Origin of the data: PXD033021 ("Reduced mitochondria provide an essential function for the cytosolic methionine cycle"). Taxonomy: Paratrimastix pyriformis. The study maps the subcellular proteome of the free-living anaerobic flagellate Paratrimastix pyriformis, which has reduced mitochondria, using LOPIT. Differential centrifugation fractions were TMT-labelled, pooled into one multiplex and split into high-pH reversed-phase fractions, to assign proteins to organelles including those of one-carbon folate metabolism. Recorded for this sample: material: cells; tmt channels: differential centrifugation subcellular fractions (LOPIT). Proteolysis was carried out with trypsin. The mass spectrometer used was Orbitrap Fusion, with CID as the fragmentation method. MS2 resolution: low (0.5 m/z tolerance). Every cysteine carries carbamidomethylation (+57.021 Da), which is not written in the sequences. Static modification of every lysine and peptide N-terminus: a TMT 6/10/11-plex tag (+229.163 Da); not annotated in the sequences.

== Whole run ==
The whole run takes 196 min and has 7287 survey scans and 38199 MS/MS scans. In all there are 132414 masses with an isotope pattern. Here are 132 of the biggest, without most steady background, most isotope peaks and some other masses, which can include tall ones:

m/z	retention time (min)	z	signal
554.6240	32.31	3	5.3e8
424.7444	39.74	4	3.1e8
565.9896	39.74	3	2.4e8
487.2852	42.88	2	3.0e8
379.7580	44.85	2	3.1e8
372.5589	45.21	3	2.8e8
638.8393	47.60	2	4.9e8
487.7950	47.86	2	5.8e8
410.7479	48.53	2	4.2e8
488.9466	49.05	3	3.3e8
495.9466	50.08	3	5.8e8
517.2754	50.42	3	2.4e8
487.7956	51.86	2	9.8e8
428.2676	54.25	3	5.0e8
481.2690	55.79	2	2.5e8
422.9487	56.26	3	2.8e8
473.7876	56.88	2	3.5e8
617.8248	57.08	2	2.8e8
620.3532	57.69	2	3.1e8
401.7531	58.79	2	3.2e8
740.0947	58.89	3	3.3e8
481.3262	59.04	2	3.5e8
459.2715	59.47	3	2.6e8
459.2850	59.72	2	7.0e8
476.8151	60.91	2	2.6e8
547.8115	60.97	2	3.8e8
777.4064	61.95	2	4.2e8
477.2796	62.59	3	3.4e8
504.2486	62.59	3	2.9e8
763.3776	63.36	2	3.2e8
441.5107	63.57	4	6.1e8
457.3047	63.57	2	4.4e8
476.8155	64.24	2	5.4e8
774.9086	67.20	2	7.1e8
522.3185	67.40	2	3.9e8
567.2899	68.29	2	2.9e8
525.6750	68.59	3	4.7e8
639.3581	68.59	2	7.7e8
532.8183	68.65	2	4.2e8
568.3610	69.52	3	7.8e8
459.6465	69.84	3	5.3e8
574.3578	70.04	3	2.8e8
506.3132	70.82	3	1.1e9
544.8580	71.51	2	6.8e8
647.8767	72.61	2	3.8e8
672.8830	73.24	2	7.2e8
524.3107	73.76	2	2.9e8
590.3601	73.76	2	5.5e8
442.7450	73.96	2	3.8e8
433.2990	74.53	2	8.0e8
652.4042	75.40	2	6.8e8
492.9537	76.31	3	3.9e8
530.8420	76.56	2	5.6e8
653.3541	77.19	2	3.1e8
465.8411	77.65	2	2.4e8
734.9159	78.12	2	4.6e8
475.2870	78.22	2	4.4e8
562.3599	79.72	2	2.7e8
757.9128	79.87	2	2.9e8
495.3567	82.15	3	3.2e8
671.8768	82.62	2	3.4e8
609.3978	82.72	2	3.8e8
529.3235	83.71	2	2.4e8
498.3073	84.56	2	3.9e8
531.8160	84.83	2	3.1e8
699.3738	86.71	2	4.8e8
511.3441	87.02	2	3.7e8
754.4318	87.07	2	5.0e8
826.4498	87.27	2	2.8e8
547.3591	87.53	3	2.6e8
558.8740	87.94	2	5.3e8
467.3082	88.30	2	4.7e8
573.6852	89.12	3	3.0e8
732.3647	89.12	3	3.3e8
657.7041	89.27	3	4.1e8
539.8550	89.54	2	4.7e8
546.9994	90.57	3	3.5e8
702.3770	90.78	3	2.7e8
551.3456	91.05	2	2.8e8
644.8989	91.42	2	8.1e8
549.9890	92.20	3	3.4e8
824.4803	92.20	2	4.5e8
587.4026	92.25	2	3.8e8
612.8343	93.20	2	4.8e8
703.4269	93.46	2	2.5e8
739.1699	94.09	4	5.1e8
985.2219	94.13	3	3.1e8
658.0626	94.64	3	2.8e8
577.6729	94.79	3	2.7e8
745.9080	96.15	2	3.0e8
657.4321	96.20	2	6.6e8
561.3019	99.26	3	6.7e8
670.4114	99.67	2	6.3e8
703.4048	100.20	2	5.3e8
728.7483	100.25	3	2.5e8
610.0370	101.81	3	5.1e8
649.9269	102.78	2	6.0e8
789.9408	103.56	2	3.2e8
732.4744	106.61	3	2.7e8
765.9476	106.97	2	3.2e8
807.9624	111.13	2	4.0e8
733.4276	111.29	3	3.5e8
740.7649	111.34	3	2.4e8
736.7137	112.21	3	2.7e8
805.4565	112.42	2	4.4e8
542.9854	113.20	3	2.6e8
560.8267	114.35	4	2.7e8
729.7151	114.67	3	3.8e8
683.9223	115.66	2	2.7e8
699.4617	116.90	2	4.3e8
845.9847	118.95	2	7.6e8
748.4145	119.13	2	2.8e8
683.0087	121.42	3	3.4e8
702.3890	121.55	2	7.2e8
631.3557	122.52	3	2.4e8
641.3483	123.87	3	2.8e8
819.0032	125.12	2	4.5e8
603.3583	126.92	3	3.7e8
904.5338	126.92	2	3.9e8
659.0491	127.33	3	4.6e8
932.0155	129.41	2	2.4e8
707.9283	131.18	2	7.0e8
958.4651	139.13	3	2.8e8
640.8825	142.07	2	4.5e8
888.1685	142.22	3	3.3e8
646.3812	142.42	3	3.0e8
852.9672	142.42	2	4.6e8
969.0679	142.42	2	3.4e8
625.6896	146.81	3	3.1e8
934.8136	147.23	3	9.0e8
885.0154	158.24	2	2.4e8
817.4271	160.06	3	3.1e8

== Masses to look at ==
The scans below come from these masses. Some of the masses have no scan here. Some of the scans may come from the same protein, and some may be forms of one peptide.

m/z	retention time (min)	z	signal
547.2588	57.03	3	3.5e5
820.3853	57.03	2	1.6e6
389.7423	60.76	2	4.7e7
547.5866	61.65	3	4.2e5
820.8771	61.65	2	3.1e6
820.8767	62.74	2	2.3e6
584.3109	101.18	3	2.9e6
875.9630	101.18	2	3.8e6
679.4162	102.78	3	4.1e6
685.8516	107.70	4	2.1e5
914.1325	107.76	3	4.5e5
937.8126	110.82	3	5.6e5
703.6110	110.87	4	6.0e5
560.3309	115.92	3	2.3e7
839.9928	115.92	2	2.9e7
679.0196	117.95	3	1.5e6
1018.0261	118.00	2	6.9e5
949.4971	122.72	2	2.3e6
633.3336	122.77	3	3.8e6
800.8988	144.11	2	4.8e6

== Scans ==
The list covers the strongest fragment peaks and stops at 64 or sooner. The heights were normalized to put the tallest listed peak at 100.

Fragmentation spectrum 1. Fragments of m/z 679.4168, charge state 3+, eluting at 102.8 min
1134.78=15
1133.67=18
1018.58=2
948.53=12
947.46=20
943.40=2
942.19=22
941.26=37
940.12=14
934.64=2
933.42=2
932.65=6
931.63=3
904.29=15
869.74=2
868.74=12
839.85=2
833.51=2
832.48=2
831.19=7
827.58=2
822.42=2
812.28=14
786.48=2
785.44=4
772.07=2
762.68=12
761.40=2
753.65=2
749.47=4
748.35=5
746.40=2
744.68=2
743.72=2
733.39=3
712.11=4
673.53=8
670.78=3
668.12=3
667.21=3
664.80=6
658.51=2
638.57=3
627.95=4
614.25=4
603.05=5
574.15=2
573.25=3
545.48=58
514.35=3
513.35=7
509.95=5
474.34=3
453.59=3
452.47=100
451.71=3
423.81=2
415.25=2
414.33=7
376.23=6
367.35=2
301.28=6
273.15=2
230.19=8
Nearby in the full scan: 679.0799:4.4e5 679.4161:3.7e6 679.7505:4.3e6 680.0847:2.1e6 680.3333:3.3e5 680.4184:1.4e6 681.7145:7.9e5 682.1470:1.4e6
Ion assignments:
| m/z | ion |
|---|---|
| 273.15 | a1 |
| 301.28 | b1 |
| 367.35 | y2 2+ |
| 376.23 | y1 |
| 414.33 | b2 |
| 415.25 | b2 iso1 |
| 423.81 | y3 2+ |
| 452.47 | y4 2+ |
| 474.34 | b7 2+ |
| 513.35 | b3 |
| 514.35 | b3 iso1 |
| 545.48 | y6 2+ |
| 603.05 | y7 2+ |
| 638.57 | y8 2+ |
| 673.53 | parent-H2O 3+ |
| 712.11 | y9 2+ |
| 762.68 | y10 2+ |
| 812.28 | y11 2+ |
| 831.19 | b12 2+ |
| 832.48 | b6 |
| 868.74 | y12 2+ |
| 947.46 | b7 |
| 948.53 | b7 iso1 |
| 1133.67 | b9 |
| 1134.78 | b9 iso1 |
Sequences that fit:
1) AIVTFADADGLKK (confidence 99%)

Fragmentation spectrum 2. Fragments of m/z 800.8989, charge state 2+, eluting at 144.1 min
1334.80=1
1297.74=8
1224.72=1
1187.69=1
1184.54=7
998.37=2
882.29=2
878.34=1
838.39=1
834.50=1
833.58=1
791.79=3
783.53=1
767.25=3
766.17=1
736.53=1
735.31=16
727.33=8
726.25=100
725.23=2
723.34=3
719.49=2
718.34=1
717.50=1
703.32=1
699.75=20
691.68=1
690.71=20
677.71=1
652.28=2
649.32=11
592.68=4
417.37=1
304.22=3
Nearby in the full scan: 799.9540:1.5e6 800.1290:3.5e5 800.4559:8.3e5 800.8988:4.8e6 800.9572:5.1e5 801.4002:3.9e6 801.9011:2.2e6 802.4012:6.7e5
Ion assignments:
| m/z | ion |
|---|---|
| 304.22 | y3 |
| 723.34 | b4 |
| 791.79 | parent-H2O 2+ |
| 998.37 | b6 |
| 1184.54 | b8 |
| 1297.74 | b9 |
Sequences that fit:
1) QFFADCGEITAL (confidence 90%)

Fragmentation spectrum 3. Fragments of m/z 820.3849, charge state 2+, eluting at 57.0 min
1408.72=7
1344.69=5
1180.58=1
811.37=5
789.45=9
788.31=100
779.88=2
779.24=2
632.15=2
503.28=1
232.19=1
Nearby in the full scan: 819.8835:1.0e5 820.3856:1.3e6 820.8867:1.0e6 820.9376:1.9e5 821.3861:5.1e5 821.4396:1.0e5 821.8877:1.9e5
Ion assignments:
| m/z | ion |
|---|---|
| 232.19 | y2 |
| 503.28 | b3 |
| 779.24 | b5 |
| 811.37 | parent-H2O 2+ |
| 1180.58 | b9 |
| 1408.72 | b11 |
Sequences that fit:
1) AAMEM[+15.9949]NGTEIDGR (confidence 90%)

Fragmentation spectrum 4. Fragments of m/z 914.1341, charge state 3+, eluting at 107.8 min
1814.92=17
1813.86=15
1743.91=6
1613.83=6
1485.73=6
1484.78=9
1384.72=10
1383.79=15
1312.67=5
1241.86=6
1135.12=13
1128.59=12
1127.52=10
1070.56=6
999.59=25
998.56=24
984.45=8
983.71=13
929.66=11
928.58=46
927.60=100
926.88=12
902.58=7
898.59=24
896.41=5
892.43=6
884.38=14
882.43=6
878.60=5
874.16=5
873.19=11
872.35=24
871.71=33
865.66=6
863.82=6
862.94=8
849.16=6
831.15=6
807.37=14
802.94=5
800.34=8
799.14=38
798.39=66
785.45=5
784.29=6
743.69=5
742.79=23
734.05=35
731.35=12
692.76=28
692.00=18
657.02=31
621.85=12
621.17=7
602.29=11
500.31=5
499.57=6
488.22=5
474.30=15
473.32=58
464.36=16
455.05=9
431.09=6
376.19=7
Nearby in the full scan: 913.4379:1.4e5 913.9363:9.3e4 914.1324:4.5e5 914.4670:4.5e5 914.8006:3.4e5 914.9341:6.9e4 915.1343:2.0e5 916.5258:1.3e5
Ion assignments:
| m/z | ion |
|---|---|
| 376.19 | y1 |
| 464.36 | y6 2+ |
| 473.32 | y2 |
| 474.30 | y2 iso1 |
| 488.22 | b2 |
| 602.29 | y3 |
| 657.02 | b10 2+ |
| 692.76 | b11 2+ |
| 731.35 | y4 |
| 734.05 | b12-H2O 2+ |
| 742.79 | b12 2+ |
| 798.39 | b13-H2O 2+ |
| 807.37 | b13 2+ |
| 862.94 | b14-H2O 2+ |
| 871.71 | b14 2+ |
| 884.38 | b6 |
| 898.59 | b15-H2O 2+ |
| 927.60 | y6 |
| 928.58 | y6 iso1 |
| 983.71 | b7 |
| 998.56 | y7 |
| 1127.52 | y8 |
| 1241.86 | b9 |
| 1312.67 | b10 |
| 1383.79 | b11 |
| 1384.72 | b11 iso1 |
| 1484.78 | b12 |
| 1485.73 | b12 iso1 |
| 1613.83 | b13 |
| 1813.86 | b15 |
| 1814.92 | b15 iso1 |
Sequences that fit:
1) EEAPEVVEEAATEEAPVEEPK (confidence 99%)

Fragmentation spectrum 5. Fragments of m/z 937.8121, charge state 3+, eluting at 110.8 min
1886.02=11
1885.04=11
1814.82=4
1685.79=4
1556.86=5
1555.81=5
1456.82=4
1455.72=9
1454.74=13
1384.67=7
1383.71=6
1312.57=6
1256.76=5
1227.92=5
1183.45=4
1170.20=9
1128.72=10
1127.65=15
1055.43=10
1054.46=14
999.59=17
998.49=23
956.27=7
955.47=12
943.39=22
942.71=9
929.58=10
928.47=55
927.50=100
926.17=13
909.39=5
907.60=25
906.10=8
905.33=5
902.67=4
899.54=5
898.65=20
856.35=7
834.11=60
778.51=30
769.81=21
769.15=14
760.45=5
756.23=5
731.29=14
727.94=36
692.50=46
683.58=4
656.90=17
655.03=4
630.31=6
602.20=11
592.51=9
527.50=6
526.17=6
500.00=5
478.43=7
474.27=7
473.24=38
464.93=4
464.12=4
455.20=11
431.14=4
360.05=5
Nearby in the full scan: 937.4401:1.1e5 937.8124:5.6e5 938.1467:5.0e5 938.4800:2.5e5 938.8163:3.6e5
Against scan 4, the neutral mass is about 71.03 Da heavier. Shared peaks include that scan's y2, y3, y4, y6, y7 and y8. Moved by the same mass, divided by the ion's charge: scan 4's b6 to 955.47 (b7 here), b7 to 1054.46 (b8 here), b9 to 1312.57 (b10 here), b10 to 1383.71 (b11 here), b10 2+ to 692.50 (b11 2+ here).
Ion assignments:
| m/z | ion |
|---|---|
| 455.20 | y2-H2O |
| 473.24 | y2 |
| 474.27 | y2 iso1 |
| 500.00 | y7 2+ |
| 592.51 | b9 2+ |
| 602.20 | y3 |
| 630.31 | b4 |
| 656.90 | b10 2+ |
| 692.50 | b11 2+ |
| 727.94 | b12 2+ |
| 731.29 | y4 |
| 769.81 | b13-H2O 2+ or b13-NH3 2+ |
| 778.51 | b13 2+ |
| 834.11 | b14-H2O 2+ |
| 856.35 | b6 |
| 898.65 | b15-H2O 2+ |
| 907.60 | b15 2+ |
| 909.39 | y6-H2O |
| 927.50 | y6 |
| 928.47 | y6 iso1 |
| 943.39 | b16 2+ |
| 955.47 | b7 |
| 956.27 | b7 iso1 |
| 998.49 | y7 |
| 999.59 | y7 iso1 |
| 1054.46 | b8 |
| 1055.43 | b8 iso1 |
| 1127.65 | y8 |
| 1128.72 | y8 iso1 |
| 1170.20 | b20 2+ |
| 1183.45 | b9 |
| 1312.57 | b10 |
| 1383.71 | b11 |
| 1454.74 | b12 |
| 1455.72 | b12 iso1 |
| 1555.81 | b13 |
| 1556.86 | b13 iso1 |
| 1885.04 | b16 |
| 1886.02 | b16 iso1 |
Sequences that fit:
1) AEEAPEVVEEAATEEAPVEEPK (confidence 99%)

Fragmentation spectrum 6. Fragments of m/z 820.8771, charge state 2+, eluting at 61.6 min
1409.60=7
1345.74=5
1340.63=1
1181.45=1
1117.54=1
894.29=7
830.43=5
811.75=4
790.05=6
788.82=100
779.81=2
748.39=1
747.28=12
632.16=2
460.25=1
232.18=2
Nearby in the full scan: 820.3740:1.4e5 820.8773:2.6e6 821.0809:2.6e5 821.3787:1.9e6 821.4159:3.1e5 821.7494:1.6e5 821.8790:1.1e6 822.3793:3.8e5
Ion assignments:
| m/z | ion |
|---|---|
| 232.18 | y2 |
| 460.25 | y4 |
| 747.28 | y7 |
| 748.39 | y7 iso1 |
| 811.75 | parent-H2O 2+ |
| 894.29 | b6 |
| 1181.45 | b9 |
| 1409.60 | b11 |
Sequences that fit:
1) AAMEM[+15.9949]N[+0.9840]GTEIDGR (confidence 85%)
2) AAM[+15.9949]EMN[+0.9840]GTEIDGR (confidence 15%)

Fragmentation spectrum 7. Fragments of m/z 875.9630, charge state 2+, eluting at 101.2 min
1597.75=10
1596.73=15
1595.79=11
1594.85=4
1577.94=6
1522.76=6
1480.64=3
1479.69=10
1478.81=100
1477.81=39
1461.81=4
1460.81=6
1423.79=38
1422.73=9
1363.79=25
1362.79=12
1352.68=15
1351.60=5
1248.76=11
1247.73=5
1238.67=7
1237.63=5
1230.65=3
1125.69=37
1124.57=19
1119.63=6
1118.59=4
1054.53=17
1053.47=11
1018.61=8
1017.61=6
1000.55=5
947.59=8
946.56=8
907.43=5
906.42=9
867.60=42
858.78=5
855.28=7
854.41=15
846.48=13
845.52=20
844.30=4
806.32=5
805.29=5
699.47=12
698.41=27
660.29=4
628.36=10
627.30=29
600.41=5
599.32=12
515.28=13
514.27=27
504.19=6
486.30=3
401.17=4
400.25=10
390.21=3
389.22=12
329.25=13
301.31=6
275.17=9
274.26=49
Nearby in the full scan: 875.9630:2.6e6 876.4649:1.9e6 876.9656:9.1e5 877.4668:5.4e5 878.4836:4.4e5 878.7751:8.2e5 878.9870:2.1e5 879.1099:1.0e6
Ion assignments:
| m/z | ion |
|---|---|
| 274.26 | y2 |
| 301.31 | a1 |
| 329.25 | b1 |
| 389.22 | y3 |
| 390.21 | y3 iso1 |
| 400.25 | b2 |
| 401.17 | b2 iso1 |
| 504.19 | y4 |
| 514.27 | b3 |
| 627.30 | b4 |
| 628.36 | b4 iso1 |
| 698.41 | b5 |
| 699.47 | b5 iso1 |
| 805.29 | y7 |
| 845.52 | b6 |
| 846.48 | b6 iso1 |
| 906.42 | y8 |
| 907.43 | y8 iso1 |
| 946.56 | b7 |
| 1000.55 | b8-NH3 |
| 1017.61 | b8 |
| 1053.47 | y9 |
| 1118.59 | b9 |
| 1124.57 | y10 |
| 1230.65 | b10-NH3 |
| 1237.63 | y11 |
| 1247.73 | b10 |
| 1351.60 | y12 |
| 1362.79 | b11 |
| 1422.73 | y13 |
| 1460.81 | b12-NH3 |
| 1461.81 | b12-NH3 iso1 |
| 1477.81 | b12 |
Sequences that fit:
1) VANIAFTATEDDVR (confidence 99%)

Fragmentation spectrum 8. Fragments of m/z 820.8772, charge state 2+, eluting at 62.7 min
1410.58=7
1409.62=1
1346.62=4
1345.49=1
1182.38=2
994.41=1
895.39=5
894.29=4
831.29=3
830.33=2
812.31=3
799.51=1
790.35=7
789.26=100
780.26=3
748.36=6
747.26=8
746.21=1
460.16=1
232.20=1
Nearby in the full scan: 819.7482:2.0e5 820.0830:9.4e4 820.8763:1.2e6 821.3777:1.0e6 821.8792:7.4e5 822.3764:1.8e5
Ion assignments:
| m/z | ion |
|---|---|
| 460.16 | y4 |
| 747.26 | y7 |
| 894.29 | b6 |
| 1409.62 | b11 |
Sequences that fit:
1) AAMEM[+15.9949]N[+0.9840]GTEIDGR (confidence 30%)
2) AAM[+15.9949]EMN[+0.9840]GTEIDGR (confidence 30%)

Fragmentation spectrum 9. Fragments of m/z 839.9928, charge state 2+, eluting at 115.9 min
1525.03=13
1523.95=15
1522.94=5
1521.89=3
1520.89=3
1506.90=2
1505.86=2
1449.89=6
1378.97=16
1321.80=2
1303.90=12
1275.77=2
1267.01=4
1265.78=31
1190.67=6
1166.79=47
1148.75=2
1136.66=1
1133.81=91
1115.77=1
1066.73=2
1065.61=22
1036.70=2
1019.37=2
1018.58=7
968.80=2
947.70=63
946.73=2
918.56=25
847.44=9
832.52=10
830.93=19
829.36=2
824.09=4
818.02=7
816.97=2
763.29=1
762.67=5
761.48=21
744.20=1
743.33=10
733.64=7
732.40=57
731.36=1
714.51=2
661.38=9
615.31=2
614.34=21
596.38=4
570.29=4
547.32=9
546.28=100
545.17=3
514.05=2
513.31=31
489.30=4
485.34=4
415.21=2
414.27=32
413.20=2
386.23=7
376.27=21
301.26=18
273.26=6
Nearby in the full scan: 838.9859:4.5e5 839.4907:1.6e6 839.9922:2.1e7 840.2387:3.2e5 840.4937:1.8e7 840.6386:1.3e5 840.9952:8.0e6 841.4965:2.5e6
Compared with scan 1, the neutral mass is about 357.26 Da lighter. Shared peaks include scan 1's b1, b2, b3, b6, b7, b9 and y1.
Ion assignments:
| m/z | ion |
|---|---|
| 273.26 | a1 |
| 301.26 | b1 |
| 376.27 | y1 |
| 386.23 | a2 |
| 414.27 | b2 |
| 415.21 | b2 iso1 |
| 485.34 | a3 |
| 489.30 | y2 |
| 513.31 | b3 |
| 546.28 | y3 |
| 547.32 | y3 iso1 |
| 596.38 | b4-H2O |
| 614.34 | b4 |
| 615.31 | b4 iso1 |
| 661.38 | y4 |
| 714.51 | y5-H2O |
| 732.40 | y5 |
| 743.33 | b5-H2O |
| 744.20 | b5-H2O iso1 |
| 761.48 | b5 |
| 762.67 | b5 iso1 |
| 830.93 | parent-H2O 2+ |
| 832.52 | b6 |
| 847.44 | y6 |
| 918.56 | y7 |
| 947.70 | b7 |
| 1018.58 | b8 |
| 1065.61 | y8 |
| 1066.73 | y8 iso1 |
| 1133.81 | b9 |
| 1148.75 | y9-H2O |
| 1166.79 | y9 |
| 1190.67 | b10 |
| 1265.78 | y10 |
| 1275.77 | a11 |
| 1303.90 | b11 |
| 1378.97 | y11 |
Sequences that fit:
1) AIVTFADADGLK (confidence 99%)

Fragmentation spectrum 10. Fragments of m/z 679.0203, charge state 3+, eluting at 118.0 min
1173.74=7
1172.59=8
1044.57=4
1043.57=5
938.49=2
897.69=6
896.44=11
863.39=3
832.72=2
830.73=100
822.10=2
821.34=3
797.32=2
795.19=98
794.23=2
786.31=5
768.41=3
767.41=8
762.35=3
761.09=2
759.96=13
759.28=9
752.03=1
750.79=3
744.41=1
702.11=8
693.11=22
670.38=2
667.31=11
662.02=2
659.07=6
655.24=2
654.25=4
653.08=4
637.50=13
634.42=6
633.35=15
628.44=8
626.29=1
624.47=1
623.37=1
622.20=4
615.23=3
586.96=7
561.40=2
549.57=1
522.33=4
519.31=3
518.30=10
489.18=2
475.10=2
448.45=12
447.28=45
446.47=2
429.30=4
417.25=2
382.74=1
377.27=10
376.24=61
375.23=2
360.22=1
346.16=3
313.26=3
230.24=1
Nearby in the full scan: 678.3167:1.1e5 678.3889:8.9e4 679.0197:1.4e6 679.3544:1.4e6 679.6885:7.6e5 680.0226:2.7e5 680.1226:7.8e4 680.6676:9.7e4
Ion assignments:
| m/z | ion |
|---|---|
| 376.24 | y1 |
| 377.27 | y1 iso1 |
| 429.30 | y2-H2O |
| 447.28 | y2 |
| 448.45 | y2 iso1 |
| 518.30 | y3 |
| 519.31 | y3 iso1 |
| 522.33 | b7 2+ |
| 586.96 | b8 2+ |
| 628.44 | b9-H2O 2+ |
| 633.35 | y4 |
| 634.42 | y4 iso1 |
| 637.50 | b9 2+ |
| 654.25 | b4 |
| 655.24 | b4 iso1 |
| 693.11 | b10-H2O 2+ |
| 759.28 | b11 2+ |
| 762.35 | y5 |
| 767.41 | b5 |
| 768.41 | b5 iso1 |
| 795.19 | b12 2+ |
| 821.34 | b13-H2O 2+ |
| 830.73 | b13 2+ |
| 863.39 | y6 |
| 896.44 | b6 |
| 1043.57 | b7 |
| 1044.57 | b7 iso1 |
| 1172.59 | b8 |
| 1173.74 | b8 iso1 |
Sequences that fit:
1) GFGYIEFETEDAAK (confidence 99%)

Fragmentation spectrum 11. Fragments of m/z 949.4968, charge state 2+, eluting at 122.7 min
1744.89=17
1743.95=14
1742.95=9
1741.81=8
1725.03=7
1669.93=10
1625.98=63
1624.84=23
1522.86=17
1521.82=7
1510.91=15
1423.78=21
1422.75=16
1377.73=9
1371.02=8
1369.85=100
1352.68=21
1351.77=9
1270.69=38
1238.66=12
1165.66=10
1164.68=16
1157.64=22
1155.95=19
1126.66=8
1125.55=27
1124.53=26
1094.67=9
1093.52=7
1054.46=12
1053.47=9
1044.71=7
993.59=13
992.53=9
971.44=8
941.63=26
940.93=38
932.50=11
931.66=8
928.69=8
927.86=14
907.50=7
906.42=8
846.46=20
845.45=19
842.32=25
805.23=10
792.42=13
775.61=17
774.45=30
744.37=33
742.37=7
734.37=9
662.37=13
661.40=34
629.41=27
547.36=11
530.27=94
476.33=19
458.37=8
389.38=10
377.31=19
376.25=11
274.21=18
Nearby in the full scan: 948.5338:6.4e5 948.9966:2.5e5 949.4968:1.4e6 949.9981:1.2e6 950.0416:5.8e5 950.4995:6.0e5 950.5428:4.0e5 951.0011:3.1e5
Relative to scan 7, the neutral mass is about 147.07 Da heavier. Shared peaks include that scan's y2, y8, y9, y10, y12 and y13. Moved by the same mass: scan 7's b1 to 476.33 (b2 here), b2 to 547.36 (b3 here), b3 to 661.40 (b4 here), b4 to 774.45 (b5 here), b5 to 845.45 (b6 here).
Ion assignments:
| m/z | ion |
|---|---|
| 274.21 | y2 |
| 377.31 | b1 |
| 458.37 | b2-H2O |
| 476.33 | b2 |
| 547.36 | b3 |
| 661.40 | b4 |
| 662.37 | b4 iso1 |
| 734.37 | y6 |
| 774.45 | b5 |
| 775.61 | b5 iso1 |
| 845.45 | b6 |
| 906.42 | y8 |
| 940.93 | parent-H2O 2+ |
| 992.53 | b7 |
| 1053.47 | y9 |
| 1093.52 | b8 |
| 1124.53 | y10 |
| 1164.68 | b9 |
| 1165.66 | b9 iso1 |
| 1351.77 | y12 |
| 1377.73 | b11-NH3 |
| 1422.75 | y13 |
| 1521.82 | y14 |
| 1624.84 | b13 |
Sequences that fit:
1) FVANIAFTATEDDVR (confidence 99%)

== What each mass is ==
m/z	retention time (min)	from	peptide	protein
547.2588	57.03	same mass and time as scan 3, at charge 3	AAMEM[+15.9949]NGTEIDGR	RNA binding protein (A0ABQ8UYD9)
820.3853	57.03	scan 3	AAMEM[+15.9949]NGTEIDGR	RNA binding protein (A0ABQ8UYD9)
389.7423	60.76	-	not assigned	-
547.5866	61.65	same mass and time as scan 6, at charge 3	AAMEM[+15.9949]N[+0.9840]GTEIDGR (site uncertain)	RNA binding protein (A0ABQ8UYD9)
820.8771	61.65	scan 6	AAMEM[+15.9949]N[+0.9840]GTEIDGR (site uncertain)	RNA binding protein (A0ABQ8UYD9)
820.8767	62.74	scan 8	AAMEM[+15.9949]N[+0.9840]GTEIDGR (only a guess)	RNA binding protein (A0ABQ8UYD9), if the peptide is right
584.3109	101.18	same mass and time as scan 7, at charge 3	VANIAFTATEDDVR	RNA binding protein (A0ABQ8UYD9)
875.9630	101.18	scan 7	VANIAFTATEDDVR	RNA binding protein (A0ABQ8UYD9)
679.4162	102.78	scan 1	AIVTFADADGLKK	RNA binding protein (A0ABQ8UYD9)
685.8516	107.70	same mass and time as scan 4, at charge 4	EEAPEVVEEAATEEAPVEEPK	RNA binding protein (A0ABQ8UYD9)
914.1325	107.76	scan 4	EEAPEVVEEAATEEAPVEEPK	RNA binding protein (A0ABQ8UYD9)
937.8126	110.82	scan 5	AEEAPEVVEEAATEEAPVEEPK	RNA binding protein (A0ABQ8UYD9)
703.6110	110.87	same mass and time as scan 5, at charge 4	AEEAPEVVEEAATEEAPVEEPK	RNA binding protein (A0ABQ8UYD9)
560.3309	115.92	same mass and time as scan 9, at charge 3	AIVTFADADGLK	RNA binding protein (A0ABQ8UYD9)
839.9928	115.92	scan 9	AIVTFADADGLK	RNA binding protein (A0ABQ8UYD9)
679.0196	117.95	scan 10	GFGYIEFETEDAAK	RNA binding protein (A0ABQ8UYD9)
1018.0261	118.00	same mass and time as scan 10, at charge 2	GFGYIEFETEDAAK	RNA binding protein (A0ABQ8UYD9)
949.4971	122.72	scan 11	FVANIAFTATEDDVR	RNA binding protein (A0ABQ8UYD9)
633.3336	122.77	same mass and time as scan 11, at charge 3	FVANIAFTATEDDVR	RNA binding protein (A0ABQ8UYD9)
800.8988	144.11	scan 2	QFFADCGEITAL	RNA binding protein (A0ABQ8UYD9)

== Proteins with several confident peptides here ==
- Scans 1, 2, 3, 4, 5, 6, 7, 9, 10 and 11: 9 peptides of RNA binding protein (PAPYR_1901, A0ABQ8UYD9). These scans cover residues 26-47, 115-141, 148-160 and 236-262 of its 358 residues. Scan 8 may belong here too.